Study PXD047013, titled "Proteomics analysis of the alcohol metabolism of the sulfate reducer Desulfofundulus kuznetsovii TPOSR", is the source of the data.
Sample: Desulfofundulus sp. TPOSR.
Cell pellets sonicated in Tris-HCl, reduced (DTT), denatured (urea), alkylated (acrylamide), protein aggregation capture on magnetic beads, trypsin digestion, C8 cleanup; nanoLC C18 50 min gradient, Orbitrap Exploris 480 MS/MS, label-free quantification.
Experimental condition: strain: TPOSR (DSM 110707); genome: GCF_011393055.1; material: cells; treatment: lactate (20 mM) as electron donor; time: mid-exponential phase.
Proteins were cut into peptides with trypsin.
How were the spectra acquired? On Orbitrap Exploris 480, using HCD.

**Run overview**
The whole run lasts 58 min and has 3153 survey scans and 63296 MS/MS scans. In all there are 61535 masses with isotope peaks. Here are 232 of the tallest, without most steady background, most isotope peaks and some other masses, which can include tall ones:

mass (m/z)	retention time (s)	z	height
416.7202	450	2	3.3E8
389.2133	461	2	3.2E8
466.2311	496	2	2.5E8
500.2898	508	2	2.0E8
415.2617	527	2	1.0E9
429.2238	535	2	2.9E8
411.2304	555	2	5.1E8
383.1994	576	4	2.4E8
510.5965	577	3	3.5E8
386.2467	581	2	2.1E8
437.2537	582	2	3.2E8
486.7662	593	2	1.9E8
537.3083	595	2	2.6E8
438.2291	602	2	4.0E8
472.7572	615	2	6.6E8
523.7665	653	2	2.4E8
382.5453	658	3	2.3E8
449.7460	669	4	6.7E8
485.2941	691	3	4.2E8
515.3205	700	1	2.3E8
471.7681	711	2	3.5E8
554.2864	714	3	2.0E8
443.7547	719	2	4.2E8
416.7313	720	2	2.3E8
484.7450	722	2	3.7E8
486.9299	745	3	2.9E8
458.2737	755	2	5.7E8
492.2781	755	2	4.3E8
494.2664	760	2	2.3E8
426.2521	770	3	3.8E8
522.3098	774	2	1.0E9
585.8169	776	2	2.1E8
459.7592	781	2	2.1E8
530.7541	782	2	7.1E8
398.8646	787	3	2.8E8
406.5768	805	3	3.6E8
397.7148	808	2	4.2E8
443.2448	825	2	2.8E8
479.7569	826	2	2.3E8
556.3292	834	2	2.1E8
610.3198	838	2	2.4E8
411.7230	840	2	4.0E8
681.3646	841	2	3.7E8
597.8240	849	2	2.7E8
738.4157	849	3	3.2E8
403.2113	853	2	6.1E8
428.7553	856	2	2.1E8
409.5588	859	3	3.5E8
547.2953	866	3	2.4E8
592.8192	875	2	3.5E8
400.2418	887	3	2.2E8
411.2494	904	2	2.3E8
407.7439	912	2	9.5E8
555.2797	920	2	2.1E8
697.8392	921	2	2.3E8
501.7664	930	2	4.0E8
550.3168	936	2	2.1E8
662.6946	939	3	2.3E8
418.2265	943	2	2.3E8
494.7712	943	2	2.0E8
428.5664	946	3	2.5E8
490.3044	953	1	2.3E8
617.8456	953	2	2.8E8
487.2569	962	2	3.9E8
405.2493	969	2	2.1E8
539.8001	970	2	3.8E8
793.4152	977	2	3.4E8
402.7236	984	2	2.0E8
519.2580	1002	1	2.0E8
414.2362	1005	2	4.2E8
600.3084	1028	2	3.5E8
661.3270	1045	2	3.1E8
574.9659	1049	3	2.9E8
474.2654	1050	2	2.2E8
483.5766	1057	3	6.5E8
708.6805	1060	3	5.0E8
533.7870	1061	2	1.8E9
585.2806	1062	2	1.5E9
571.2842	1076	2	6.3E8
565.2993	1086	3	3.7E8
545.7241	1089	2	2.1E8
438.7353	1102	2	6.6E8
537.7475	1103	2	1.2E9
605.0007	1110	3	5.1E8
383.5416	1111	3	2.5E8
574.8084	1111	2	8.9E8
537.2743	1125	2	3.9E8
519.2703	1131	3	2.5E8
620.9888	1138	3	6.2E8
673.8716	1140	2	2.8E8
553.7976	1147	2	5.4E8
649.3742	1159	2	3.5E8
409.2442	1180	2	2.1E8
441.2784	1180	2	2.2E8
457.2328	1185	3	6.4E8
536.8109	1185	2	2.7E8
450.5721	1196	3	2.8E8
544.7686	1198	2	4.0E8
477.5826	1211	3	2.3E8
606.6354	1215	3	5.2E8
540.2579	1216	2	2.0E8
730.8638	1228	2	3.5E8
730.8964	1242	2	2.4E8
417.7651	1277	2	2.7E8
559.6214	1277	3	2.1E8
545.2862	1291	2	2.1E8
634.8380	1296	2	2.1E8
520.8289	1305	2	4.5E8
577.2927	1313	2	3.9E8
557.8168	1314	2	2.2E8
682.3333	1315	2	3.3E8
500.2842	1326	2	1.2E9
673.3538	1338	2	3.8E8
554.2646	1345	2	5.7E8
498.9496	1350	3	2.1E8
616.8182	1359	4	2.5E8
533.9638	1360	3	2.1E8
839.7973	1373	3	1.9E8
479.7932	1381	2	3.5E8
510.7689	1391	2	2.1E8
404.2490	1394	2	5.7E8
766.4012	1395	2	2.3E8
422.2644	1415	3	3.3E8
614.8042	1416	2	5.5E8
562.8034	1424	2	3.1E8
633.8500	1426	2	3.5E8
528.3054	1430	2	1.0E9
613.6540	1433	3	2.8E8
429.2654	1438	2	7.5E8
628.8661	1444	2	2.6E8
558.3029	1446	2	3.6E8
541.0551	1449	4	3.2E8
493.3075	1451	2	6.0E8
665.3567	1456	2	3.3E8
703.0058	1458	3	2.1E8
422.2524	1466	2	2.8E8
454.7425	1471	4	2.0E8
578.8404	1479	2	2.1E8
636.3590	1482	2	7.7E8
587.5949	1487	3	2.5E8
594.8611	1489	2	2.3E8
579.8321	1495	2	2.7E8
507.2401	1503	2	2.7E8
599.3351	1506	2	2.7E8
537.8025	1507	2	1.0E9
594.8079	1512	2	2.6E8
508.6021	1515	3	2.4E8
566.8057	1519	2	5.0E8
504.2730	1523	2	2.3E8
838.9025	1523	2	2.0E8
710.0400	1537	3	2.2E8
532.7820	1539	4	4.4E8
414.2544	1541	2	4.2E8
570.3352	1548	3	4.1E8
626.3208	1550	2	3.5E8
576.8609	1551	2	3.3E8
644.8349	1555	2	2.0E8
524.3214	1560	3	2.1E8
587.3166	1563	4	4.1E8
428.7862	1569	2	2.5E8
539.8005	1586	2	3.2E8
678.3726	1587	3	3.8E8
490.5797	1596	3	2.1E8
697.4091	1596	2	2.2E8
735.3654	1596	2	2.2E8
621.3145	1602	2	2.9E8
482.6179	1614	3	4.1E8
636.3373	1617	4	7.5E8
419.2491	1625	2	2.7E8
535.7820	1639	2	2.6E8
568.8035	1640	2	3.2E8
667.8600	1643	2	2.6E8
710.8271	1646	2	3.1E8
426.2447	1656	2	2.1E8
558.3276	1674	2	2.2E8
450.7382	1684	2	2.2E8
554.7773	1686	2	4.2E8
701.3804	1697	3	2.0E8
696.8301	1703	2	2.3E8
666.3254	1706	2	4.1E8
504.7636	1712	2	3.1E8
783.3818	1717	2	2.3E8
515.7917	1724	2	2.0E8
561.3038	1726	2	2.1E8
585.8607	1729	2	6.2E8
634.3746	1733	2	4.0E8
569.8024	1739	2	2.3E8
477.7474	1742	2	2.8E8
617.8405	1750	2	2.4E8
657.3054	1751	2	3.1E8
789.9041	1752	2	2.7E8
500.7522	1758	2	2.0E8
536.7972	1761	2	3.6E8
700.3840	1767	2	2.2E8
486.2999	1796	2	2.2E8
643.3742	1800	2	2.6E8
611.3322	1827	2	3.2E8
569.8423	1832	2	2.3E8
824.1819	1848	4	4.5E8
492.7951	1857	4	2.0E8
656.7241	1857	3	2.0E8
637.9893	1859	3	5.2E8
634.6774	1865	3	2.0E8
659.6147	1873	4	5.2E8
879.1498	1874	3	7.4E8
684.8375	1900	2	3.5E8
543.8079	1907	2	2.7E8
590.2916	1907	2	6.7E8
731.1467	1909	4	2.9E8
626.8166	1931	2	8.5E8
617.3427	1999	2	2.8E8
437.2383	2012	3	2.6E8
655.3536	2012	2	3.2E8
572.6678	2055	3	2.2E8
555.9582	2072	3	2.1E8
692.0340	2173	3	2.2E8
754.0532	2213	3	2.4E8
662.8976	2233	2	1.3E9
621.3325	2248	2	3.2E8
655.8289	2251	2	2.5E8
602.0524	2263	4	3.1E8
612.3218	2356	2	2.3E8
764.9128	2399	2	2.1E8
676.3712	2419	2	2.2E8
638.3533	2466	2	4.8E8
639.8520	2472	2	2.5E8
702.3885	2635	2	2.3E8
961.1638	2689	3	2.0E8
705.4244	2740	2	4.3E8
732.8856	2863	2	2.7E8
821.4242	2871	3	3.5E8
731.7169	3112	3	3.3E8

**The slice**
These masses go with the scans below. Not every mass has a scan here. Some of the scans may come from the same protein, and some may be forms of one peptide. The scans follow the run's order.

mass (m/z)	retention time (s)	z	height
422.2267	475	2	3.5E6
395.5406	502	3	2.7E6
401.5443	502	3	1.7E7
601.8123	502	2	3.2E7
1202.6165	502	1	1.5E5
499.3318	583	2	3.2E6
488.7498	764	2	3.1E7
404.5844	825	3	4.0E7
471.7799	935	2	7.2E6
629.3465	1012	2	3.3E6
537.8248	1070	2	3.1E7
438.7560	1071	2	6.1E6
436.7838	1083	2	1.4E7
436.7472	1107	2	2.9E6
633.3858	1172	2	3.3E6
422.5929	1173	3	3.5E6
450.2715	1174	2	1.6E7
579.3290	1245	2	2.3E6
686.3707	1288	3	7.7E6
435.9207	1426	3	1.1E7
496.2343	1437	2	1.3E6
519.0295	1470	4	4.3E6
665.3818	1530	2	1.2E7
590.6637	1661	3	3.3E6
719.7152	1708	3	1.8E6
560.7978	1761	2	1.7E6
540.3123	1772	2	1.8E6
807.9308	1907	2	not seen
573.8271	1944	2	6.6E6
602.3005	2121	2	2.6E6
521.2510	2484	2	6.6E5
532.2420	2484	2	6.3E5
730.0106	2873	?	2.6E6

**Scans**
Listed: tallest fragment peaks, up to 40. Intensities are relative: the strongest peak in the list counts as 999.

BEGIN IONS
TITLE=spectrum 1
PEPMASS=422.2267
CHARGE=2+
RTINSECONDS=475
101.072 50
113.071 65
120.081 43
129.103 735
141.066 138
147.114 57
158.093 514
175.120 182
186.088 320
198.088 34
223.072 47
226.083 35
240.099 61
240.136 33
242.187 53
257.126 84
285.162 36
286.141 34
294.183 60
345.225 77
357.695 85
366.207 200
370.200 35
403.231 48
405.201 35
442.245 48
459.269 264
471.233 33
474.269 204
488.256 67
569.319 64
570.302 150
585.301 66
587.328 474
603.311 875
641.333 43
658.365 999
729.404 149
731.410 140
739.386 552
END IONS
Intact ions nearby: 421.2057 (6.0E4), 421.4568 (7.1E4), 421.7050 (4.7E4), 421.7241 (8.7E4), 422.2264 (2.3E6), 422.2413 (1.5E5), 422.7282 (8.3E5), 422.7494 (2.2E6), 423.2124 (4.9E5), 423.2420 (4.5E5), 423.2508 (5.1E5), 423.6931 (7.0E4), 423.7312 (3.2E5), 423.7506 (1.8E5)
Rank 1: NAAQNGIR (confidence 0.99)
Protein: TatD DNase family protein (SAMN02745219_02732, A0A1M6JY04, Desulfofundulus thermosubterraneus)
Assigned peaks:
175.120	y1
345.225	y3
459.269	y4
587.328	y5
658.365	y6
729.404	y7
186.088	b2
257.126	b3
442.245	y4-NH3
570.302	y5-NH3
641.333	y6-NH3
240.099	b3-NH3
158.093	a2
101.072	imm. Q

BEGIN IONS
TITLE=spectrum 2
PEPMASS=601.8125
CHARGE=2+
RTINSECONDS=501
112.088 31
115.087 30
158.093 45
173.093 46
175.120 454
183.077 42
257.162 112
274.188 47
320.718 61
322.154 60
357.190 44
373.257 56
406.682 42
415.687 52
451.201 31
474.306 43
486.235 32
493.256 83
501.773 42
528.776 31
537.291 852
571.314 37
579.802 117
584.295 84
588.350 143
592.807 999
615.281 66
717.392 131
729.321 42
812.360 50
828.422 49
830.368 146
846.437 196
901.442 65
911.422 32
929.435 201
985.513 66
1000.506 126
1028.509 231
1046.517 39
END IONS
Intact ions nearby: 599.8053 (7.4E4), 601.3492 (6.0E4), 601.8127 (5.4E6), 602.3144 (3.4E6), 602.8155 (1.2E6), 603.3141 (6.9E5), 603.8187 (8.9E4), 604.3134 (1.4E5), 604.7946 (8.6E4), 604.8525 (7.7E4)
Rank 1: EAREENTVVR (confidence 0.99)
Protein: a variant or close relative of 3-deoxy-D-arabinoheptulosonate-7-phosphate synthase (SAMN02745219_00384, A0A1M6BBX5, Desulfofundulus thermosubterraneus)
Assigned peaks:
175.120	y1
274.188	y2
373.257	y3
474.306	y4
588.350	y5
717.392	y6
846.437	y7
501.773	y8++
537.291	y9++
357.190	b3
486.235	b4
615.281	b5
729.321	b6
830.368	b7
415.687	b7++
929.435	b8
1028.509	b9
158.093	y1-NH3
257.162	y2-NH3
828.422	y7-H2O
985.513	y8-NH3
493.256	y8-NH3++
528.776	y9-NH3++
183.077	b2-H2O
812.360	b7-H2O
406.682	b7-H2O++
911.422	b8-H2O
173.093	a2
901.442	a8
1000.506	a9
592.807	precursor-H2O++
112.088	imm. R-NH3

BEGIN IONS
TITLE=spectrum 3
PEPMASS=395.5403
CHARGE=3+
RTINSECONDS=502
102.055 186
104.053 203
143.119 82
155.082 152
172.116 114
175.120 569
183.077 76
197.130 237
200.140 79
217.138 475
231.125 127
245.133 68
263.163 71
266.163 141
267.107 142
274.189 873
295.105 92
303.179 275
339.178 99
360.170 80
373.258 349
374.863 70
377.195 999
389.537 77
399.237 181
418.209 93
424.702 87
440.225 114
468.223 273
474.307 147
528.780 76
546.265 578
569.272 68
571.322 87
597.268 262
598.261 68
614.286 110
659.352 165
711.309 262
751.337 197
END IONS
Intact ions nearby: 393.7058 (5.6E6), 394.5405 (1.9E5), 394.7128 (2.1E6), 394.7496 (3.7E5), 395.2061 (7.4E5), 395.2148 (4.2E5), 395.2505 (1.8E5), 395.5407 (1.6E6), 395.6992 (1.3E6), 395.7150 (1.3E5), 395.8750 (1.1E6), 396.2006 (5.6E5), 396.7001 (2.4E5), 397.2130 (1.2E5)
Against scan 2, the neutral mass is about 18.01 Da lighter. Recurring here: that scan's y1, y2, y3 and y4. Moved by the same mass: scan 2's b3 to 339.178, b4 to 468.223, b5 to 597.268, b6 to 711.309.
Rank 1: [Glu->pyro-Glu]-EAREENTVVR (confidence 0.65)
Protein: a variant or close relative of 3-deoxy-D-arabinoheptulosonate-7-phosphate synthase (SAMN02745219_00384, A0A1M6BBX5, Desulfofundulus thermosubterraneus), if the peptide is right
Assigned peaks:
175.120	y1
274.189	y2
373.258	y3
474.307	y4
183.077	b2
339.178	b3
468.223	b4
597.268	b5
711.309	b6
571.322	y5-NH3
528.780	y9-NH3++
155.082	a2
440.225	a4
569.272	a5
389.537	precursor-H2O+++
102.055	imm. E

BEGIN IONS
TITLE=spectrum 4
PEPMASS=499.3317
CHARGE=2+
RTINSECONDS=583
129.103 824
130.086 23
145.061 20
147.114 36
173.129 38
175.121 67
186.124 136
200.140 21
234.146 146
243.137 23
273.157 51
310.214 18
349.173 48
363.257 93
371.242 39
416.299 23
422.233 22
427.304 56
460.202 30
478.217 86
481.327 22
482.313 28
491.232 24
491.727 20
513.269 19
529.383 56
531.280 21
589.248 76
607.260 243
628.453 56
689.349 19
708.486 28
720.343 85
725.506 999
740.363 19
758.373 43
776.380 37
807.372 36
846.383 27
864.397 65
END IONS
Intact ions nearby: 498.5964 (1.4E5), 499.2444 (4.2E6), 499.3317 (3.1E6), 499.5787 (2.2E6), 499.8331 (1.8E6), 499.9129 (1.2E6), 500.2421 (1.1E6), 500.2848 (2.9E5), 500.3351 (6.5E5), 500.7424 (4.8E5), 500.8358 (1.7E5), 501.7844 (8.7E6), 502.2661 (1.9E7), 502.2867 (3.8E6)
Rank 1: SGKPVLLKR (confidence 0.99)
Protein: 3-deoxy-D-arabinoheptulosonate-7-phosphate synthase (SAMN02745219_00384, A0A1M6BBX5, Desulfofundulus thermosubterraneus)
Assigned peaks:
175.121	y1
416.299	y3
529.383	y4
628.453	y5
725.506	y6
363.257	y6++
427.304	y7++
145.061	b2
273.157	b3
708.486	y6-NH3
310.214	internal-PVL

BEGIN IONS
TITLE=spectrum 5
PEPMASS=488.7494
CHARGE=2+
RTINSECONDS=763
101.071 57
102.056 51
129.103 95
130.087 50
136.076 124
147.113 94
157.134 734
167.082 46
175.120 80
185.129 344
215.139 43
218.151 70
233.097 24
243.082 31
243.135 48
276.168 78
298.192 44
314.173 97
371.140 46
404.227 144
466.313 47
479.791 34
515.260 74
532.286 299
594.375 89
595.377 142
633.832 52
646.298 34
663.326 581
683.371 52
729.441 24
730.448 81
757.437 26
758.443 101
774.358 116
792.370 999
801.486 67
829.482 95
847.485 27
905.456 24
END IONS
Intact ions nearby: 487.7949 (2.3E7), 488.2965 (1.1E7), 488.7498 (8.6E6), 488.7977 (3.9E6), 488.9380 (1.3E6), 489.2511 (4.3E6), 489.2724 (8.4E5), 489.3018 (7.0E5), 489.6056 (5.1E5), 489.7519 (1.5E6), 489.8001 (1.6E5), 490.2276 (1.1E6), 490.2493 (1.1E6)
Rank 1: ALEMQQTR (confidence 0.99)
Protein: Quinone-modifying oxidoreductase subunit QmoC (SAMN02745219_03062, A0A1M6L5C9, Desulfofundulus thermosubterraneus)
Assigned peaks:
175.120	y1
276.168	y2
404.227	y3
532.286	y4
663.326	y5
792.370	y6
905.456	y7
185.129	b2
314.173	b3
515.260	y4-NH3
646.298	y5-NH3
774.358	y6-H2O
157.134	a2
215.139	internal-LE-CO
243.135	internal-LE
101.071	imm. Q
102.056	imm. E

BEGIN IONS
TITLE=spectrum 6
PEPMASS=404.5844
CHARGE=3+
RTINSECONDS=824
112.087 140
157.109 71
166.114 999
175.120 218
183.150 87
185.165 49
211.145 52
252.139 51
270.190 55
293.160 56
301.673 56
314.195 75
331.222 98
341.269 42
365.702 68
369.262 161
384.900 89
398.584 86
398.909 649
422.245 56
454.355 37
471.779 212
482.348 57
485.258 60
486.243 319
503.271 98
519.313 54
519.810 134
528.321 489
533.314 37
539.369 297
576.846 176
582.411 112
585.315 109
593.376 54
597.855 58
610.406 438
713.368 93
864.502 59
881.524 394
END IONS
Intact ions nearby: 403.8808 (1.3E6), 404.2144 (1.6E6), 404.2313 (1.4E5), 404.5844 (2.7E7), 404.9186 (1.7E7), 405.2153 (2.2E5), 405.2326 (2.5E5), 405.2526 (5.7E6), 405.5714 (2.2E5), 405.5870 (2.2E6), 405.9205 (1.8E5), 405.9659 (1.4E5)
Rank 1: RIVIGAVGDRR (confidence 0.99)
Protein: 3-deoxy-D-arabinoheptulosonate-7-phosphate synthase (SAMN02745219_00384, A0A1M6BBX5, Desulfofundulus thermosubterraneus)
Assigned peaks:
175.120	y1
331.222	y2
166.114	y2++
503.271	y4
252.139	y4++
301.673	y5++
365.702	y7++
422.245	y8++
471.779	y9++
528.321	y10++
369.262	b3
482.348	b4
539.369	b5
610.406	b6
881.524	b9
519.313	b10++
157.109	y1-H2O
314.195	y2-NH3
485.258	y4-H2O
486.243	y4-NH3
585.315	y5-NH3
293.160	y5-NH3++
713.368	y7-NH3
519.810	y10-NH3++
593.376	b6-NH3
864.502	b9-NH3
341.269	a3
454.355	a4
582.411	a6
398.584	precursor-H2O+++
398.909	precursor-NH3+++
112.087	imm. R-NH3

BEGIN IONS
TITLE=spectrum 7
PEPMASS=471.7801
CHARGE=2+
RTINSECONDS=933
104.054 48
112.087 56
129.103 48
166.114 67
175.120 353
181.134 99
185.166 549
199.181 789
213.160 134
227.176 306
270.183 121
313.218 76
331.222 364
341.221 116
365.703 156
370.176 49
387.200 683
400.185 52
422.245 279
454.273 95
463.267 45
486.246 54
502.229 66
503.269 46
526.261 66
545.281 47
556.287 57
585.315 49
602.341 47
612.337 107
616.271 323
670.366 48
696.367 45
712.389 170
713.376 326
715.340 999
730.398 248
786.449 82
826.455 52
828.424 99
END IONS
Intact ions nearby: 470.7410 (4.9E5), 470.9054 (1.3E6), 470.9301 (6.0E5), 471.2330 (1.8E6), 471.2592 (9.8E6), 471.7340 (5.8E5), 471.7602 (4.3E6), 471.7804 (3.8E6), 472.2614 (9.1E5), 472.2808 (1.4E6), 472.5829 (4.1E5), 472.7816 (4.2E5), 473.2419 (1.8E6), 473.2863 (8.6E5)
Relative to scan 6, this peptide measures about 269.19 Da lighter. The peaks in common include scan 6's y1, y2, y4, y7++ and y8++. Moved by the same mass: scan 6's b4 to 213.160 (b2 here), b5 to 270.183 (b3 here), b6 to 341.221 (b4 here), b9 to 612.337 (b7 here).
Rank 1: VIGAVGDRR (confidence 0.99)
Protein: 3-deoxy-D-arabinoheptulosonate-7-phosphate synthase (SAMN02745219_00384, A0A1M6BBX5, Desulfofundulus thermosubterraneus)
Assigned peaks:
175.120	y1
331.222	y2
503.269	y4
602.341	y5
730.398	y7
365.703	y7++
422.245	y8++
213.160	b2
270.183	b3
341.221	b4
612.337	b7
486.246	y4-NH3
585.315	y5-NH3
712.389	y7-H2O
713.376	y7-NH3
826.455	y8-NH3
185.166	a2
463.267	precursor-NH3++
112.087	imm. R-NH3

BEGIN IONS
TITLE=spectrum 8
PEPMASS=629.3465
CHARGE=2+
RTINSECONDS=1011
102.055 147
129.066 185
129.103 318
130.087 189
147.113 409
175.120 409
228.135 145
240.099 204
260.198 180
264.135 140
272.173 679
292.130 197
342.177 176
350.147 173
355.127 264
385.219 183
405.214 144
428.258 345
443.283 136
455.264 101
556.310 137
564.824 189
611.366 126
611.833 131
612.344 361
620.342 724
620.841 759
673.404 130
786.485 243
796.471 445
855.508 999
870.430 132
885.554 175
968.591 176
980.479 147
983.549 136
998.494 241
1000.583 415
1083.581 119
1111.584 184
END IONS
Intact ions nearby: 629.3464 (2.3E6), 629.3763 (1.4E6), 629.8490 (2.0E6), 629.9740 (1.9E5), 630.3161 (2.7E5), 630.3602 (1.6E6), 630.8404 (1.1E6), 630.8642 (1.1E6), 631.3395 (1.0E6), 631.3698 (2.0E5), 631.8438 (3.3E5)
Rank 1: EQN[Deamidated]VLREQLK (confidence 0.99)
Protein: TatD DNase family protein (SAMN02745219_02732, A0A1M6JY04, Desulfofundulus thermosubterraneus)
Assigned peaks:
147.113	y1
260.198	y2
673.404	y5
786.485	y6
885.554	y7
443.283	y7++
1000.583	y8
564.824	y9++
870.430	b7
998.494	b8
1111.584	b9
129.103	y1-H2O
130.087	y1-NH3
983.549	y8-NH3
556.310	y9-NH3++
240.099	b2-H2O
355.127	b3-H2O
980.479	b8-H2O
102.055	a1
1083.581	a9
620.342	precursor-H2O++
620.841	precursor-H2O++ 13C

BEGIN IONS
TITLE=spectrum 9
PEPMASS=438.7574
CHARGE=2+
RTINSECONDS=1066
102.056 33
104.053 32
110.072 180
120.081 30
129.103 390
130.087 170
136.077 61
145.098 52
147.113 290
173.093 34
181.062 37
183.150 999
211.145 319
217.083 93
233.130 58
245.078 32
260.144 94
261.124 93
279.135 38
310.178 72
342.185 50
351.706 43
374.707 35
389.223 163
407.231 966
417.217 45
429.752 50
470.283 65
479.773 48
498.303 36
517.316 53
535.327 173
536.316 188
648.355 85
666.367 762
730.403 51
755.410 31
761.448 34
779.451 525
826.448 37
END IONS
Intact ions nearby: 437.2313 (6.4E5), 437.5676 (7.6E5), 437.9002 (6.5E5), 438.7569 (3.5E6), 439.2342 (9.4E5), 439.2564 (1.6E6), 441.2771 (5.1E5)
Rank 1: PIMKPYK (confidence 0.99)
Protein: 3-deoxy-D-arabinoheptulosonate-7-phosphate synthase (SAMN02745219_00384, A0A1M6BBX5, Desulfofundulus thermosubterraneus)
Assigned peaks:
147.113	y1
310.178	y2
407.231	y3
535.327	y4
666.367	y5
779.451	y6
211.145	b2
342.185	b3
470.283	b4
730.403	b6
129.103	y1-H2O
130.087	y1-NH3
389.223	y3-H2O
517.316	y4-H2O
183.150	a2
429.752	precursor-H2O++
233.130	internal-PY-CO
260.144	internal-MK
261.124	internal-PY
104.053	imm. M
136.077	imm. Y

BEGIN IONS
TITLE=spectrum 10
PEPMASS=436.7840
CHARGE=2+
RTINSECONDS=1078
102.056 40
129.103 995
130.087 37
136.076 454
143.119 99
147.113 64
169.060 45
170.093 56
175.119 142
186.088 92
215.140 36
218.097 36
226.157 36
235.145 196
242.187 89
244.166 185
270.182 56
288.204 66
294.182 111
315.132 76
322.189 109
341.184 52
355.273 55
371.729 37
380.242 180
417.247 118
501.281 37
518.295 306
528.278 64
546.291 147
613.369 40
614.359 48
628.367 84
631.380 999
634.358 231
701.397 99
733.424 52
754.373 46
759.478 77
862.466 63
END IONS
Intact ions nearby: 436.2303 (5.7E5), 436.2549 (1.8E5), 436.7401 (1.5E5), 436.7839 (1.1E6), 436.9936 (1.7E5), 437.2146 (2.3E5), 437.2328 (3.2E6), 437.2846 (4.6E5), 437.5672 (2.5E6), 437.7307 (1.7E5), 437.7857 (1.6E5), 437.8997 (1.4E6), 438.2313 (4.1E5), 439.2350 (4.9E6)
Rank 1: LKLTIER (confidence 0.95)
Protein: Phenylacetate-coenzyme A ligase (SAMN02745219_02953, A0A1M6KRF4, Desulfofundulus thermosubterraneus)
Assigned peaks:
175.119	y1
417.247	y3
518.295	y4
631.380	y5
759.478	y6
380.242	y6++
242.187	b2
355.273	b3
613.369	y5-H2O
614.359	y5-NH3
371.729	y6-NH3++
102.056	imm. E

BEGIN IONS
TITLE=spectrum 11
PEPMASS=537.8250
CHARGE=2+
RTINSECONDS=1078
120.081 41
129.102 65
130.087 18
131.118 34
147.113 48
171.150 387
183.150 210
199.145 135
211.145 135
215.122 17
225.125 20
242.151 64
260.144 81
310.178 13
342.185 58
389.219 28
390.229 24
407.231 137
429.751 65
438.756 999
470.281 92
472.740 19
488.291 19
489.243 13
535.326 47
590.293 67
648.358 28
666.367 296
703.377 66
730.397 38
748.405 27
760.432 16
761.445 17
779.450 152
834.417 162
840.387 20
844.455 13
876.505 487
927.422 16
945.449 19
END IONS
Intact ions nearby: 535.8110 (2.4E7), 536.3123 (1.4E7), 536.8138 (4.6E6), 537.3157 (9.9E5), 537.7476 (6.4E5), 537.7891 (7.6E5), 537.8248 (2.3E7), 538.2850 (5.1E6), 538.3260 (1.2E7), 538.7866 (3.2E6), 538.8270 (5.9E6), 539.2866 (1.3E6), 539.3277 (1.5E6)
Against scan 9, this peptide measures about 198.14 Da heavier. The two peak together, so the shorter may have broken off the longer in the ion source. Shared peaks include scan 9's y1, y2, y3, y4, y5 and y6.
Rank 1: VVPIMKPYK (confidence 0.99)
Protein: 3-deoxy-D-arabinoheptulosonate-7-phosphate synthase (SAMN02745219_00384, A0A1M6BBX5, Desulfofundulus thermosubterraneus)
Assigned peaks:
147.113	y1
310.178	y2
407.231	y3
535.326	y4
666.367	y5
779.450	y6
390.229	y6++
876.505	y7
438.756	y7++
488.291	y8++
199.145	b2
129.102	y1-H2O
130.087	y1-NH3
389.219	y3-H2O
171.150	a2
183.150	internal-PI-CO
211.145	internal-PI
260.144	internal-MK
342.185	internal-PIM
470.281	internal-PIMK
730.397	internal-PIMKPY
Another precursor seems to contribute: LQMITQEGR/2 at m/z 538.29, with b2 242.151, y4 489.243, y5 590.293, y6 703.377, y7 834.417

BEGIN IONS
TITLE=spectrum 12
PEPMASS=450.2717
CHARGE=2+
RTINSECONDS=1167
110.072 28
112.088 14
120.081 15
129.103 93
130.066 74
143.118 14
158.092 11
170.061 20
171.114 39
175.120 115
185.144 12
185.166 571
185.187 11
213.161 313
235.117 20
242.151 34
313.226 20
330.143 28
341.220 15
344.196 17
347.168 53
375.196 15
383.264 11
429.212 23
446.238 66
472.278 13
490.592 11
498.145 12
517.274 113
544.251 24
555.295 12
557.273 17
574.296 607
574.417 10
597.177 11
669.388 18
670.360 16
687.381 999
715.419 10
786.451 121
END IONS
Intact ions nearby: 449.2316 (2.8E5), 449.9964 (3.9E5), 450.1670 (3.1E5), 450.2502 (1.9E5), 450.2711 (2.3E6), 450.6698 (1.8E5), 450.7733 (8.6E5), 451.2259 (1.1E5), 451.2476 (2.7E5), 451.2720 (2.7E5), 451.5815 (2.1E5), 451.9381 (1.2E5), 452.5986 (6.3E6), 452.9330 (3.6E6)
Rank 1: IVIGAVGDR (confidence 0.99)
Protein: 3-deoxy-D-arabinoheptulosonate-7-phosphate synthase (SAMN02745219_00384, A0A1M6BBX5, Desulfofundulus thermosubterraneus)
Assigned peaks:
175.120	y1
347.168	y3
446.238	y4
517.274	y5
574.296	y6
687.381	y7
344.196	y7++
786.451	y8
213.161	b2
383.264	b4
158.092	y1-NH3
330.143	y3-NH3
429.212	y4-NH3
557.273	y6-NH3
670.360	y7-NH3
185.166	a2
143.118	internal-IG-CO
171.114	internal-IG
242.151	internal-IGA
341.220	internal-VIGA
112.088	imm. R-NH3

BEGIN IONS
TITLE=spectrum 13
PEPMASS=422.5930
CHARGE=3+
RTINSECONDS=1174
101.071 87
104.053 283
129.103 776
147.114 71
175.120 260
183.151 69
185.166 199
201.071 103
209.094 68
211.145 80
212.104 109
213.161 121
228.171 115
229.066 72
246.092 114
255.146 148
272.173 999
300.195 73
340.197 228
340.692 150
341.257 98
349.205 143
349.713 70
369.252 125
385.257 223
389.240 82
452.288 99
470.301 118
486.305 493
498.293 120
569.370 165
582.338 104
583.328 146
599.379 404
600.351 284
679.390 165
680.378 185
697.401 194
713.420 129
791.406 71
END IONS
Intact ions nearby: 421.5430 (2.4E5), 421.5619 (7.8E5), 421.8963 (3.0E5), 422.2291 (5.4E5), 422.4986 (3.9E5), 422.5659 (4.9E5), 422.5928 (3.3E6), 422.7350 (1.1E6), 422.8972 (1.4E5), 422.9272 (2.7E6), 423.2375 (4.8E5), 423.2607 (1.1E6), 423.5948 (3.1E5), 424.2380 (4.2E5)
Rank 1: VKLVEPNTIPR (confidence 0.95)
Protein: Phenylacetate-coenzyme A ligase (SAMN02745219_02953, A0A1M6KRF4, Desulfofundulus thermosubterraneus)
Assigned peaks:
175.120	y1
272.173	y2
385.257	y3
486.305	y4
600.351	y5
697.401	y6
349.205	y6++
228.171	b2
341.257	b3
569.370	b5
255.146	y2-NH3
582.338	y5-H2O
583.328	y5-NH3
679.390	y6-H2O
680.378	y6-NH3
340.197	y6-H2O++
340.692	y6-NH3++
211.145	b2-NH3
185.166	internal-LV-CO
212.104	internal-PN
213.161	internal-LV
470.301	internal-KLVE

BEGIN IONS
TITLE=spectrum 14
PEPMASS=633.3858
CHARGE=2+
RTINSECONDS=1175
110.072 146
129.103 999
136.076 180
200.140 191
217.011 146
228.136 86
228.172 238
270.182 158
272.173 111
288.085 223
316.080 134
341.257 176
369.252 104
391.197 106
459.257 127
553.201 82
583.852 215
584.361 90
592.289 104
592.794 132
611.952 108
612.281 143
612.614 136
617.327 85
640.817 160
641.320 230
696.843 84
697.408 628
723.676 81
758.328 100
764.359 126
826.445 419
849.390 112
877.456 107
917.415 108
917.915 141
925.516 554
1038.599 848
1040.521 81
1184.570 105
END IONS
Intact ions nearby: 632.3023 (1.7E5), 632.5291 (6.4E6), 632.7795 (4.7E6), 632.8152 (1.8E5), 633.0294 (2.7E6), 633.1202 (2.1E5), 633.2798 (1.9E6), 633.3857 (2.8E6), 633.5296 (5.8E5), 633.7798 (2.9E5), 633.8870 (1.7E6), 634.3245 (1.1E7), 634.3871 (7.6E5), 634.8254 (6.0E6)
Same neutral mass as scan 13, in a different charge state and at about the same time. Recurring here: that scan's b2, b3, y2 and y6.
Rank 1: VKLVEPNTIPR (confidence 0.99)
Protein: Phenylacetate-coenzyme A ligase (SAMN02745219_02953, A0A1M6KRF4, Desulfofundulus thermosubterraneus)
Assigned peaks:
272.173	y2
697.408	y6
826.445	y7
925.516	y8
1038.599	y9
583.852	y10++
228.172	b2
341.257	b3
Another precursor seems to contribute: NLYIM[Oxidation]GTPASGK/2 at m/z 634.32, with b2 228.136, b3 391.197, y5 459.257, y7 617.327, y9 877.456, y10 1040.521

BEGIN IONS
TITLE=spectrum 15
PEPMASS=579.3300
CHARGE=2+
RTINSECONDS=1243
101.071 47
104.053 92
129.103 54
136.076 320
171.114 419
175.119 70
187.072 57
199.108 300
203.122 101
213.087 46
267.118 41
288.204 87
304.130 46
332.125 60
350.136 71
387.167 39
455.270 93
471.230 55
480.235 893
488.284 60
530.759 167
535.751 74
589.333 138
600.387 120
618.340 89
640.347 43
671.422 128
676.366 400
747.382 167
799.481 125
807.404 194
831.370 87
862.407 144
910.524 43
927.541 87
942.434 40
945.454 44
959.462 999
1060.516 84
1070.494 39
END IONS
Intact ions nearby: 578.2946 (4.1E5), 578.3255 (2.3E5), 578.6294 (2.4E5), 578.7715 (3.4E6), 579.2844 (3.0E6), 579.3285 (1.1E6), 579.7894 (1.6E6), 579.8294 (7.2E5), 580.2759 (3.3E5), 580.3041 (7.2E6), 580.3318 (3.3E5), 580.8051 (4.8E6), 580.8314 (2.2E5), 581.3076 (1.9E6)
Rank 1: MVQQAGAAILR (confidence 0.90)
Protein: 3-deoxy-D-arabinoheptulosonate-7-phosphate synthase (SAMN02745219_00384, A0A1M6BBX5, Desulfofundulus thermosubterraneus)
Assigned peaks:
175.119	y1
288.204	y2
600.387	y6
671.422	y7
799.481	y8
927.541	y9
203.122	a2
101.071	imm. Q
104.053	imm. M

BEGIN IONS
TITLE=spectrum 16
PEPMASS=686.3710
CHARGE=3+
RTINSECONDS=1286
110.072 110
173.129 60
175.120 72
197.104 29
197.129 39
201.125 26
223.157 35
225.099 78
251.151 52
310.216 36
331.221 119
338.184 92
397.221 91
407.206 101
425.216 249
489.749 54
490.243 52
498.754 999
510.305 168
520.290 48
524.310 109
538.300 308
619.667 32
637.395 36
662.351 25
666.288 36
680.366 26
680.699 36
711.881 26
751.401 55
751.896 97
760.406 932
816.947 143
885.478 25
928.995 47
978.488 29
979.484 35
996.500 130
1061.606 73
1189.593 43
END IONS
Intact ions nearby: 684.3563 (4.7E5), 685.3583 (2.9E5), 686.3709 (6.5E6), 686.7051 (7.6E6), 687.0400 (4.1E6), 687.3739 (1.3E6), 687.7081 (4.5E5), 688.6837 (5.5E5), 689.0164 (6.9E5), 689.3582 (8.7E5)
Rank 1: SLSHLPVIVDPSHATGDRR (confidence 0.99)
Protein: 3-deoxy-D-arabinoheptulosonate-7-phosphate synthase (SAMN02745219_00384, A0A1M6BBX5, Desulfofundulus thermosubterraneus)
Assigned peaks:
175.120	y1
331.221	y2
338.184	y6++
996.500	y9
498.754	y9++
662.351	y12++
711.881	y13++
760.406	y14++
816.947	y15++
885.478	y16++
928.995	y17++
619.667	y17+++
201.125	b2
425.216	b4
538.300	b5
1061.606	b10
978.488	y9-H2O
489.749	y9-H2O++
490.243	y9-NH3++
751.401	y14-H2O++
751.896	y14-NH3++
407.206	b4-H2O
520.290	b5-H2O
173.129	a2
397.221	a4
510.305	a5
680.366	precursor-H2O+++
680.699	precursor-NH3+++
197.104	internal-SH-CO
197.129	internal-PV
223.157	internal-HL-CO
225.099	internal-SH
251.151	internal-HL
310.216	internal-LPV
524.310	internal-PVIVD
110.072	imm. H
979.484	y9-H2O 13C

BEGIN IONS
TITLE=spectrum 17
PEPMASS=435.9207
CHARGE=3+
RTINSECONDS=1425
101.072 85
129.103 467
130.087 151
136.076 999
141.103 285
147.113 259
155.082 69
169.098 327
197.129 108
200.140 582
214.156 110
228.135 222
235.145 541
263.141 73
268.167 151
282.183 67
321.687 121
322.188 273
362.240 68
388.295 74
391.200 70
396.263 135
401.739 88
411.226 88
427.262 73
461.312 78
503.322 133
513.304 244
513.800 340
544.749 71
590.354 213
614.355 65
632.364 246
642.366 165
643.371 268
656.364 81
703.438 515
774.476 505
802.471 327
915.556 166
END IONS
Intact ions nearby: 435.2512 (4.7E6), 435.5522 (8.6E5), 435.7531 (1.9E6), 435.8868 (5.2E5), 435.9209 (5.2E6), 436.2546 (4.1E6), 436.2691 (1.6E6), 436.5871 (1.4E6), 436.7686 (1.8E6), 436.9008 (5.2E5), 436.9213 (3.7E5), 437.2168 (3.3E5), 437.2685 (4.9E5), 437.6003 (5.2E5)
Rank 1: YVQLGLEDKIK (confidence 0.99)
Protein: Quinone-modifying oxidoreductase subunit QmoC (SAMN02745219_03062, A0A1M6L5C9, Desulfofundulus thermosubterraneus)
Assigned peaks:
147.113	y1
388.295	y3
503.322	y4
632.364	y5
802.471	y7
401.739	y7++
915.556	y8
263.141	b2
391.200	b3
129.103	y1-H2O
130.087	y1-NH3
614.355	y5-H2O
513.304	y9-H2O++
513.800	y9-NH3++
235.145	a2
200.140	internal-VQ-CO
228.135	internal-VQ
101.072	imm. Q
136.076	imm. Y

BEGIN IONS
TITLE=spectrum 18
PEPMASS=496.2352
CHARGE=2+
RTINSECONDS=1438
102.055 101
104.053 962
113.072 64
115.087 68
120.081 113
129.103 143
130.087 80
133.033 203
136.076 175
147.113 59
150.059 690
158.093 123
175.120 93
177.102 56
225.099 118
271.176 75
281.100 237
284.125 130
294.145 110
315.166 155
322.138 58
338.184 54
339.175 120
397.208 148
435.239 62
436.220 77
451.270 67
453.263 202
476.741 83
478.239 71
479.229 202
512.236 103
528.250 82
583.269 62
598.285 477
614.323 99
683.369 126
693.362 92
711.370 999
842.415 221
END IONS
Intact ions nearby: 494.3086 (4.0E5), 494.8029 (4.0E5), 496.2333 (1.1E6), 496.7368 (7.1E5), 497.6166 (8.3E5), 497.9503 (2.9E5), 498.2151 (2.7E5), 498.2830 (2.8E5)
Rank 1: KADPGELMM (confidence 0.98)
Protein: Quinone-modifying oxidoreductase subunit QmoC (SAMN02745219_03062, A0A1M6L5C9, Desulfofundulus thermosubterraneus)
Assigned peaks:
150.059	y1
281.100	y2
315.166	b3
598.285	b6
711.370	b7
842.415	b8
693.362	b7-H2O
284.125	internal-ADP
397.208	internal-PGEL
528.250	internal-PGELM
102.055	imm. E
104.053	imm. M

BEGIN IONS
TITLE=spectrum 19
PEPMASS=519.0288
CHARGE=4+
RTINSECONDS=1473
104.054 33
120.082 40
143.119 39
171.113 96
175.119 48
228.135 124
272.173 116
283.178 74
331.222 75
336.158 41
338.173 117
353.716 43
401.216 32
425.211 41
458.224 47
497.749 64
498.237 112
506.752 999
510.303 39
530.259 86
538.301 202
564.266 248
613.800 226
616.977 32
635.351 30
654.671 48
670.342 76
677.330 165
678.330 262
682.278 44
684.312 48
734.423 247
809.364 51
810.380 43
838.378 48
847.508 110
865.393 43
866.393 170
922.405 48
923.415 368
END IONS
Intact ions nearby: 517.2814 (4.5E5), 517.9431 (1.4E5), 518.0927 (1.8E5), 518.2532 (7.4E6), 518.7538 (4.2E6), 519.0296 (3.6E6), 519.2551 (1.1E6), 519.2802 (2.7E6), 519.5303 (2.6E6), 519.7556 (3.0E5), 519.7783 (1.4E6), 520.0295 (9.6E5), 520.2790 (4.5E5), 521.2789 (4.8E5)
Against scan 16, the neutral mass is about 15.99 Da heavier. Recurring here: scan 16's b4, b5, y1 and y2. Shifted by that mass, divided by the ion's charge: scan 16's y9++ to 506.752, y12++ to 670.342.
Rank 1: SLSHLPVIVDPSH[Oxidation]ATGDRR (confidence 0.65)
Protein: 3-deoxy-D-arabinoheptulosonate-7-phosphate synthase (SAMN02745219_00384, A0A1M6BBX5, Desulfofundulus thermosubterraneus), if the peptide is right
Assigned peaks:
175.119	y1
331.222	y2
458.224	y8++
506.752	y9++
338.173	y9+++
564.266	y10++
613.800	y11++
670.342	y12++
425.211	b4
538.301	b5
635.351	b6
734.423	b7
847.508	b8
497.749	y9-H2O++
498.237	y9-NH3++
510.303	a5

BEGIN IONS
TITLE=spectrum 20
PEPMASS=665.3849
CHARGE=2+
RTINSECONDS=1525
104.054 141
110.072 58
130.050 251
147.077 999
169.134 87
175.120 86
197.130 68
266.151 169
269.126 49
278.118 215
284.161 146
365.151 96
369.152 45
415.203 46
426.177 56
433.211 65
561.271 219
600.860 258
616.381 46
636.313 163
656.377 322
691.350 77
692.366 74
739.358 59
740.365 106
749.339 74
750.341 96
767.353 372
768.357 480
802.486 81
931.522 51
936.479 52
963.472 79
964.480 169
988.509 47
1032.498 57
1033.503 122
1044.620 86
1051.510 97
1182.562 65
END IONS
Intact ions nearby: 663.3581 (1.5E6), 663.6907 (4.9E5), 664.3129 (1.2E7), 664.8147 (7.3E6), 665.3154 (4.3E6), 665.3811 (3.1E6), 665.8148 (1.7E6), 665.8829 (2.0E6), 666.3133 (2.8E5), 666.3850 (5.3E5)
Rank 1: ERIESVLGISAR (confidence 0.90)
Protein: Phenylacetate-coenzyme A ligase (SAMN02745219_02953, A0A1M6KRF4, Desulfofundulus thermosubterraneus)
Assigned peaks:
175.120	y1
616.381	y6
802.486	y8
931.522	y9
1044.620	y10
600.860	y11++
269.126	b2-NH3
656.377	precursor-H2O++

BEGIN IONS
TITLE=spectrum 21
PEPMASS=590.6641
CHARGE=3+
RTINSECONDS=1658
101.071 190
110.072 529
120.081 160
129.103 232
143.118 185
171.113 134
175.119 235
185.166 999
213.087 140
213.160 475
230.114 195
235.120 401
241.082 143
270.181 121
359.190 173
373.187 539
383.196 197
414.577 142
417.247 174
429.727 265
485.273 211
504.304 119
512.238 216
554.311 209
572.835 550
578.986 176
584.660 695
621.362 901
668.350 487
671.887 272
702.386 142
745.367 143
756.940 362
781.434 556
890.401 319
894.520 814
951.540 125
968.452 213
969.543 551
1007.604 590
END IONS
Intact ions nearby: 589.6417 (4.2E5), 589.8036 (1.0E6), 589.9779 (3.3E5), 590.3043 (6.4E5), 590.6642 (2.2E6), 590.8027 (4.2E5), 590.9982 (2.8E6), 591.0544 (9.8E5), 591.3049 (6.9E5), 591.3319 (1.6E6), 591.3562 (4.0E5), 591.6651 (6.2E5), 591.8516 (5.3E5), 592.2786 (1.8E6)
Rank 1: QEGLTPHLLLNHLER (confidence 0.99)
Protein: TatD DNase family protein (SAMN02745219_02732, A0A1M6JY04, Desulfofundulus thermosubterraneus)
Assigned peaks:
175.119	y1
417.247	y3
554.311	y4
668.350	y5
781.434	y6
894.520	y7
1007.604	y8
504.304	y8++
572.835	y9++
621.362	y10++
671.887	y11++
756.940	y13++
241.082	b2-NH3
512.238	b5-NH3
745.367	b7-H2O
373.187	b7-H2O++
429.727	b8-H2O++
101.071	a1
230.114	a2
584.660	precursor-H2O+++
143.118	internal-GL-CO
171.113	internal-GL
235.120	internal-PH
110.072	imm. H

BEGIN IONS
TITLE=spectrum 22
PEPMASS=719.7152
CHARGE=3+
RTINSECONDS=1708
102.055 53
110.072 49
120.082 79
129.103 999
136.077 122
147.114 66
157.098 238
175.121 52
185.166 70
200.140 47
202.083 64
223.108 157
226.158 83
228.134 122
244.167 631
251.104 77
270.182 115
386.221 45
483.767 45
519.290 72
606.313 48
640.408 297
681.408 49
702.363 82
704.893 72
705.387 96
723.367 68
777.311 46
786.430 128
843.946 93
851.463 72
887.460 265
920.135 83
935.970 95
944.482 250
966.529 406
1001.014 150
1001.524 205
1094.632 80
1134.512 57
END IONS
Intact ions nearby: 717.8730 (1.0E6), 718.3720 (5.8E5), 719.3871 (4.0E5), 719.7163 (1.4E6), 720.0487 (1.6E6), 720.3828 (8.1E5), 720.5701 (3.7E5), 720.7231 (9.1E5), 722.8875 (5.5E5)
Rank 1: GVLNSDYSNLKPNDPLSVPK (confidence 0.99)
Protein: TatD DNase family protein (SAMN02745219_02732, A0A1M6JY04, Desulfofundulus thermosubterraneus)
Assigned peaks:
147.114	y1
244.167	y2
640.408	y6
966.529	y9
483.767	y9++
1094.632	y10
704.893	y13++
786.430	y14++
843.946	y15++
887.460	y16++
944.482	y17++
1001.014	y18++
157.098	b2
270.182	b3
226.158	y2-H2O
851.463	y8-H2O
935.970	y17-NH3++
129.103	a2
200.140	internal-LN-CO
202.083	internal-NS
223.108	internal-YS-CO
228.134	internal-LN
251.104	internal-YS
136.077	imm. Y
1001.524	y18++ 13C

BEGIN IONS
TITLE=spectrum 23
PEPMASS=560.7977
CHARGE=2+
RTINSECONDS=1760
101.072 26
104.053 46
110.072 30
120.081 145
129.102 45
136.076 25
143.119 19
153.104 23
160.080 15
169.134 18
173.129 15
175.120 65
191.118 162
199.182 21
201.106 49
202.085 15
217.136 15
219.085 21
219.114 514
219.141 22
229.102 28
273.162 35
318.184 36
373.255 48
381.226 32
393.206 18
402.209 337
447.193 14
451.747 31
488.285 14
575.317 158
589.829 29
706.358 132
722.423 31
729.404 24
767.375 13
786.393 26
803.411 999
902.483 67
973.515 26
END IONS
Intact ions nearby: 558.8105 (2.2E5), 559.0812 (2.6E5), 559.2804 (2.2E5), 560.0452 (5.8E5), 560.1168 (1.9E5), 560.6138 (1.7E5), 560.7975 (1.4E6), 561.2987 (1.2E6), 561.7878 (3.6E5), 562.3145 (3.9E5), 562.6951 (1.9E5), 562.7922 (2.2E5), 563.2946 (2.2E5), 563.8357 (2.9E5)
Rank 1: FAVPMSDVVR (confidence 0.99)
Protein: Phenylacetate-coenzyme A ligase (SAMN02745219_02953, A0A1M6KRF4, Desulfofundulus thermosubterraneus)
Assigned peaks:
175.120	y1
373.255	y3
488.285	y4
575.317	y5
706.358	y6
803.411	y7
402.209	y7++
902.483	y8
451.747	y8++
973.515	y9
219.114	b2
318.184	b3
393.206	y7-H2O++
201.106	b2-H2O
191.118	a2
229.102	internal-PM
104.053	imm. M
120.081	imm. F

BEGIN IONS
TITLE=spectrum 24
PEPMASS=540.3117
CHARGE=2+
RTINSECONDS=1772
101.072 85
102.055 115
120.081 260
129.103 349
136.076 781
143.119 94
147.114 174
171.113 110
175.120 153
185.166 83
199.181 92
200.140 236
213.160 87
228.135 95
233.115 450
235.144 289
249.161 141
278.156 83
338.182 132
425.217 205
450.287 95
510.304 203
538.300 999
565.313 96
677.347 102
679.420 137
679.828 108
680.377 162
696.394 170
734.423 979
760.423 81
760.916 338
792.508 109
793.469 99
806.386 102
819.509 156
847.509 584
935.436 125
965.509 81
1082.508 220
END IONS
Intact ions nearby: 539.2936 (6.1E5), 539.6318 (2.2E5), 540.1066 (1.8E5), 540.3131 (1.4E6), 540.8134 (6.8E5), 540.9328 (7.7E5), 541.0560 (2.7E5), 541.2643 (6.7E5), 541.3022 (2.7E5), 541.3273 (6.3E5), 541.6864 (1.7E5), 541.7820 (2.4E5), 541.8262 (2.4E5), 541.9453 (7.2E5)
Rank 1: SLSHLPVIVD (confidence 0.70)
Protein: 3-deoxy-D-arabinoheptulosonate-7-phosphate synthase (SAMN02745219_00384, A0A1M6BBX5, Desulfofundulus thermosubterraneus), if the peptide is right
Assigned peaks:
233.115	y2
425.217	b4
538.300	b5
734.423	b7
847.509	b8
510.304	a5
819.509	a8
338.182	internal-LSH

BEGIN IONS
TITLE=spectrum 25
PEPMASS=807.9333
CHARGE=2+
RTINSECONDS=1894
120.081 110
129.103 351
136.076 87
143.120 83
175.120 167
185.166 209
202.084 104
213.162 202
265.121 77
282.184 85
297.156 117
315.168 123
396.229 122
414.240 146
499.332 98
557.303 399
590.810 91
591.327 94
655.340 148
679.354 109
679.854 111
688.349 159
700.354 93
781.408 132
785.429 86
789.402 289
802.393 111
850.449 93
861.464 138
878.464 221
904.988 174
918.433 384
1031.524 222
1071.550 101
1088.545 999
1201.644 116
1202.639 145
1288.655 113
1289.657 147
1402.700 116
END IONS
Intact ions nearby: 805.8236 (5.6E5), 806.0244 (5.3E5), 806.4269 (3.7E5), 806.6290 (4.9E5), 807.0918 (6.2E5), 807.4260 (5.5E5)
Rank 1: VLNSLGLETMPGVER (confidence 0.99)
Protein: 3-deoxy-D-arabinoheptulosonate-7-phosphate synthase (SAMN02745219_00384, A0A1M6BBX5, Desulfofundulus thermosubterraneus)
Assigned peaks:
175.120	y1
557.303	y5
688.349	y6
789.402	y7
918.433	y8
1031.524	y9
1088.545	y10
1201.644	y11
1288.655	y12
1402.700	y13
213.162	b2
414.240	b4
396.229	b4-H2O
185.166	a2
202.084	internal-NS
297.156	internal-LNS-H2O
315.168	internal-LNS
1202.639	y11 13C
1289.657	y12 13C

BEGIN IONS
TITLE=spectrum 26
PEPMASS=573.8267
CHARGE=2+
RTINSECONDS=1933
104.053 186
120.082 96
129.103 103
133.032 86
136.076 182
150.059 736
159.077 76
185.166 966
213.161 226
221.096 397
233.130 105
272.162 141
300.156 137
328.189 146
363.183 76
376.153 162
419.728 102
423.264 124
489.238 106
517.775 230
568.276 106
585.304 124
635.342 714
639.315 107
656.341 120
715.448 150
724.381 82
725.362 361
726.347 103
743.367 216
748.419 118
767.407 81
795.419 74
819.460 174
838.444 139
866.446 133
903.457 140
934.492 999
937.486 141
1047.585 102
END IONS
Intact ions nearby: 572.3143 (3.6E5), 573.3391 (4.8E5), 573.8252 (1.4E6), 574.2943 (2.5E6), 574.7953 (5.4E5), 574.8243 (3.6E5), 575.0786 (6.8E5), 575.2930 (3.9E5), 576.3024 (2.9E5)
Rank 1: VIDALPDYLK (confidence 0.99)
Protein: TatD DNase family protein (SAMN02745219_02732, A0A1M6JY04, Desulfofundulus thermosubterraneus)
Assigned peaks:
423.264	y3
635.342	y5
748.419	y6
819.460	y7
934.492	y8
1047.585	y9
213.161	b2
328.189	b3
724.381	b7
129.103	y1-H2O
185.166	a2
300.156	internal-IDA
376.153	internal-PDY
489.238	internal-LPDY
136.076	imm. Y

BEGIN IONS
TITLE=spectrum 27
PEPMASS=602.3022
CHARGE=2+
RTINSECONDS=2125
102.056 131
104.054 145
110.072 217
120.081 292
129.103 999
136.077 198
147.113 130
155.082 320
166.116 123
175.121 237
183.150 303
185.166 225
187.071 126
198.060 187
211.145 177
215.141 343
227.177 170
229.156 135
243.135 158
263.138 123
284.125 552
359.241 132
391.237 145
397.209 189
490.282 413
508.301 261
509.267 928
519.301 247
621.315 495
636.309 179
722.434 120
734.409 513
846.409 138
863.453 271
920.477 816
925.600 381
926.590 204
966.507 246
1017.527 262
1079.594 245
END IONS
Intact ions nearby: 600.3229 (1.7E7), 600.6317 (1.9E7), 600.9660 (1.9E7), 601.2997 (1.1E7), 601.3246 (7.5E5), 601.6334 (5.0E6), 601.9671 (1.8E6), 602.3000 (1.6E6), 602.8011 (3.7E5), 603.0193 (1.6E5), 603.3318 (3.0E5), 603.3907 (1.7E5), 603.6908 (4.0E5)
Rank 1: ADPGELMMALR (confidence 0.99)
Protein: Quinone-modifying oxidoreductase subunit QmoC (SAMN02745219_03062, A0A1M6L5C9, Desulfofundulus thermosubterraneus)
Assigned peaks:
175.121	y1
359.241	y3
490.282	y4
734.409	y6
863.453	y7
920.477	y8
1017.527	y9
509.267	y9++
187.071	b2
284.125	b3
155.082	internal-PG
215.141	internal-EL-CO
243.135	internal-EL
397.209	internal-PGEL
102.056	imm. E
104.054	imm. M

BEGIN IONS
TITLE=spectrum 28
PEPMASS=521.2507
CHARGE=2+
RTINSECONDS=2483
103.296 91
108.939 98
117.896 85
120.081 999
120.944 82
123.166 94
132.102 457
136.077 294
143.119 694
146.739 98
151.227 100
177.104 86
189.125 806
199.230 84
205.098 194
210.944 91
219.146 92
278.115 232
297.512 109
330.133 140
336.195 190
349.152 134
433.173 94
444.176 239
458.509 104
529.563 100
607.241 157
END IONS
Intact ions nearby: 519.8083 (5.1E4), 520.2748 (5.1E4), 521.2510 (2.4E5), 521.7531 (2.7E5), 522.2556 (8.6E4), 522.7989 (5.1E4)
Rank 1: YNAEEVFGI (confidence 0.99)
Protein: TatD DNase family protein (SAMN02745219_02732, A0A1M6JY04, Desulfofundulus thermosubterraneus)
Assigned peaks:
132.102	y1
189.125	y2
336.195	y3
278.115	b2
349.152	b3
607.241	b5
177.104	internal-FG-CO
205.098	internal-FG
330.133	internal-AEE
444.176	internal-NAEE
120.081	imm. F
136.077	imm. Y

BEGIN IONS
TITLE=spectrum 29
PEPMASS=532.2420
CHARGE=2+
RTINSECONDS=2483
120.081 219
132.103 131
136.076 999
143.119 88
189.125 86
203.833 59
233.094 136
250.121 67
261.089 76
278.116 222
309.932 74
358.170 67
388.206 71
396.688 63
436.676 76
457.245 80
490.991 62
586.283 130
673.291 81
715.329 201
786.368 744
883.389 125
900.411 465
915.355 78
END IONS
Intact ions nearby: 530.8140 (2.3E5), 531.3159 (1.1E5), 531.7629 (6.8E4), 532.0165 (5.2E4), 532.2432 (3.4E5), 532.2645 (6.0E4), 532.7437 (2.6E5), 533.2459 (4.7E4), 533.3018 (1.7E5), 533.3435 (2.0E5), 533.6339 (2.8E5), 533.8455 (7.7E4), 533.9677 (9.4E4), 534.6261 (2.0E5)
Rank 1: unidentified

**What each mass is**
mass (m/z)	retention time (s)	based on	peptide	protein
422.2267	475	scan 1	NAAQNGIR	TatD DNase family protein (A0A1M6JY04)
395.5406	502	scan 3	[Glu->pyro-Glu]-EAREENTVVR (uncertain)	a variant or close relative of 3-deoxy-D-arabinoheptulosonate-7-phosphate synthase (A0A1M6BBX5), if the peptide is right
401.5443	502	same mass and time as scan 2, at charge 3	EAREENTVVR	a variant or close relative of 3-deoxy-D-arabinoheptulosonate-7-phosphate synthase (A0A1M6BBX5)
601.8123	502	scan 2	EAREENTVVR	a variant or close relative of 3-deoxy-D-arabinoheptulosonate-7-phosphate synthase (A0A1M6BBX5)
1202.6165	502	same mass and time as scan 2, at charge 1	EAREENTVVR	a variant or close relative of 3-deoxy-D-arabinoheptulosonate-7-phosphate synthase (A0A1M6BBX5)
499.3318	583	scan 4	SGKPVLLKR	3-deoxy-D-arabinoheptulosonate-7-phosphate synthase (A0A1M6BBX5)
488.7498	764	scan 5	ALEMQQTR	Quinone-modifying oxidoreductase subunit QmoC (A0A1M6L5C9)
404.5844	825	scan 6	RIVIGAVGDRR	3-deoxy-D-arabinoheptulosonate-7-phosphate synthase (A0A1M6BBX5)
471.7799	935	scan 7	VIGAVGDRR	3-deoxy-D-arabinoheptulosonate-7-phosphate synthase (A0A1M6BBX5)
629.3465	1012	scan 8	EQN[Deamidated]VLREQLK	TatD DNase family protein (A0A1M6JY04)
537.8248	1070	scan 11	VVPIMKPYK	3-deoxy-D-arabinoheptulosonate-7-phosphate synthase (A0A1M6BBX5)
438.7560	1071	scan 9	PIMKPYK	3-deoxy-D-arabinoheptulosonate-7-phosphate synthase (A0A1M6BBX5)
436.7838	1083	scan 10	LKLTIER	Phenylacetate-coenzyme A ligase (A0A1M6KRF4)
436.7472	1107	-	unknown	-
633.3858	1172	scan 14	VKLVEPNTIPR	Phenylacetate-coenzyme A ligase (A0A1M6KRF4)
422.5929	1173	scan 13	VKLVEPNTIPR	Phenylacetate-coenzyme A ligase (A0A1M6KRF4)
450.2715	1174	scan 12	IVIGAVGDR	3-deoxy-D-arabinoheptulosonate-7-phosphate synthase (A0A1M6BBX5)
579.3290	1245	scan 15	MVQQAGAAILR	3-deoxy-D-arabinoheptulosonate-7-phosphate synthase (A0A1M6BBX5)
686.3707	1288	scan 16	SLSHLPVIVDPSHATGDRR	3-deoxy-D-arabinoheptulosonate-7-phosphate synthase (A0A1M6BBX5)
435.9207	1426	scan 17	YVQLGLEDKIK	Quinone-modifying oxidoreductase subunit QmoC (A0A1M6L5C9)
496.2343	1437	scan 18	KADPGELMM	Quinone-modifying oxidoreductase subunit QmoC (A0A1M6L5C9)
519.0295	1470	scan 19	SLSHLPVIVDPSH[Oxidation]ATGDRR (uncertain)	3-deoxy-D-arabinoheptulosonate-7-phosphate synthase (A0A1M6BBX5), if the peptide is right
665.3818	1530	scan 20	ERIESVLGISAR	Phenylacetate-coenzyme A ligase (A0A1M6KRF4)
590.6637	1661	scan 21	QEGLTPHLLLNHLER	TatD DNase family protein (A0A1M6JY04)
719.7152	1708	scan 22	GVLNSDYSNLKPNDPLSVPK	TatD DNase family protein (A0A1M6JY04)
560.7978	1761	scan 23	FAVPMSDVVR	Phenylacetate-coenzyme A ligase (A0A1M6KRF4)
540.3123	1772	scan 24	SLSHLPVIVD (uncertain)	3-deoxy-D-arabinoheptulosonate-7-phosphate synthase (A0A1M6BBX5), if the peptide is right
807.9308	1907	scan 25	VLNSLGLETMPGVER	3-deoxy-D-arabinoheptulosonate-7-phosphate synthase (A0A1M6BBX5)
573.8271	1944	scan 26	VIDALPDYLK	TatD DNase family protein (A0A1M6JY04)
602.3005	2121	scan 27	ADPGELMMALR	Quinone-modifying oxidoreductase subunit QmoC (A0A1M6L5C9)
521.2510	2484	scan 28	YNAEEVFGI	TatD DNase family protein (A0A1M6JY04)
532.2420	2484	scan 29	unknown	-
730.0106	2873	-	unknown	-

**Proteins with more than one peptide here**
- Scans 1, 8, 21, 22, 26 and 28: 6 peptides of TatD DNase family protein (SAMN02745219_02732, A0A1M6JY04, Desulfofundulus thermosubterraneus). These scans cover residues 59-66, 85-94, 113-122, 187-201, 205-224 and 245-253 of its 253 residues.
- Scans 2, 4, 6, 7, 9, 11, 12, 15, 16 and 25: 10 peptides of 3-deoxy-D-arabinoheptulosonate-7-phosphate synthase (SAMN02745219_00384, A0A1M6BBX5, Desulfofundulus thermosubterraneus) or of its close relatives. Scans 3, 19 and 24 may belong here too.
- Scans 5, 17, 18 and 27: 4 peptides of Quinone-modifying oxidoreductase subunit QmoC (SAMN02745219_03062, A0A1M6L5C9, Desulfofundulus thermosubterraneus). These scans cover residues 49-59, 80-91 and 364-371 of its 381 residues.
- Scans 10, 13, 14, 20 and 23: 4 peptides of Phenylacetate-coenzyme A ligase (SAMN02745219_02953, A0A1M6KRF4, Desulfofundulus thermosubterraneus). These scans cover residues 23-29, 77-86 and 396-418 of its 432 residues.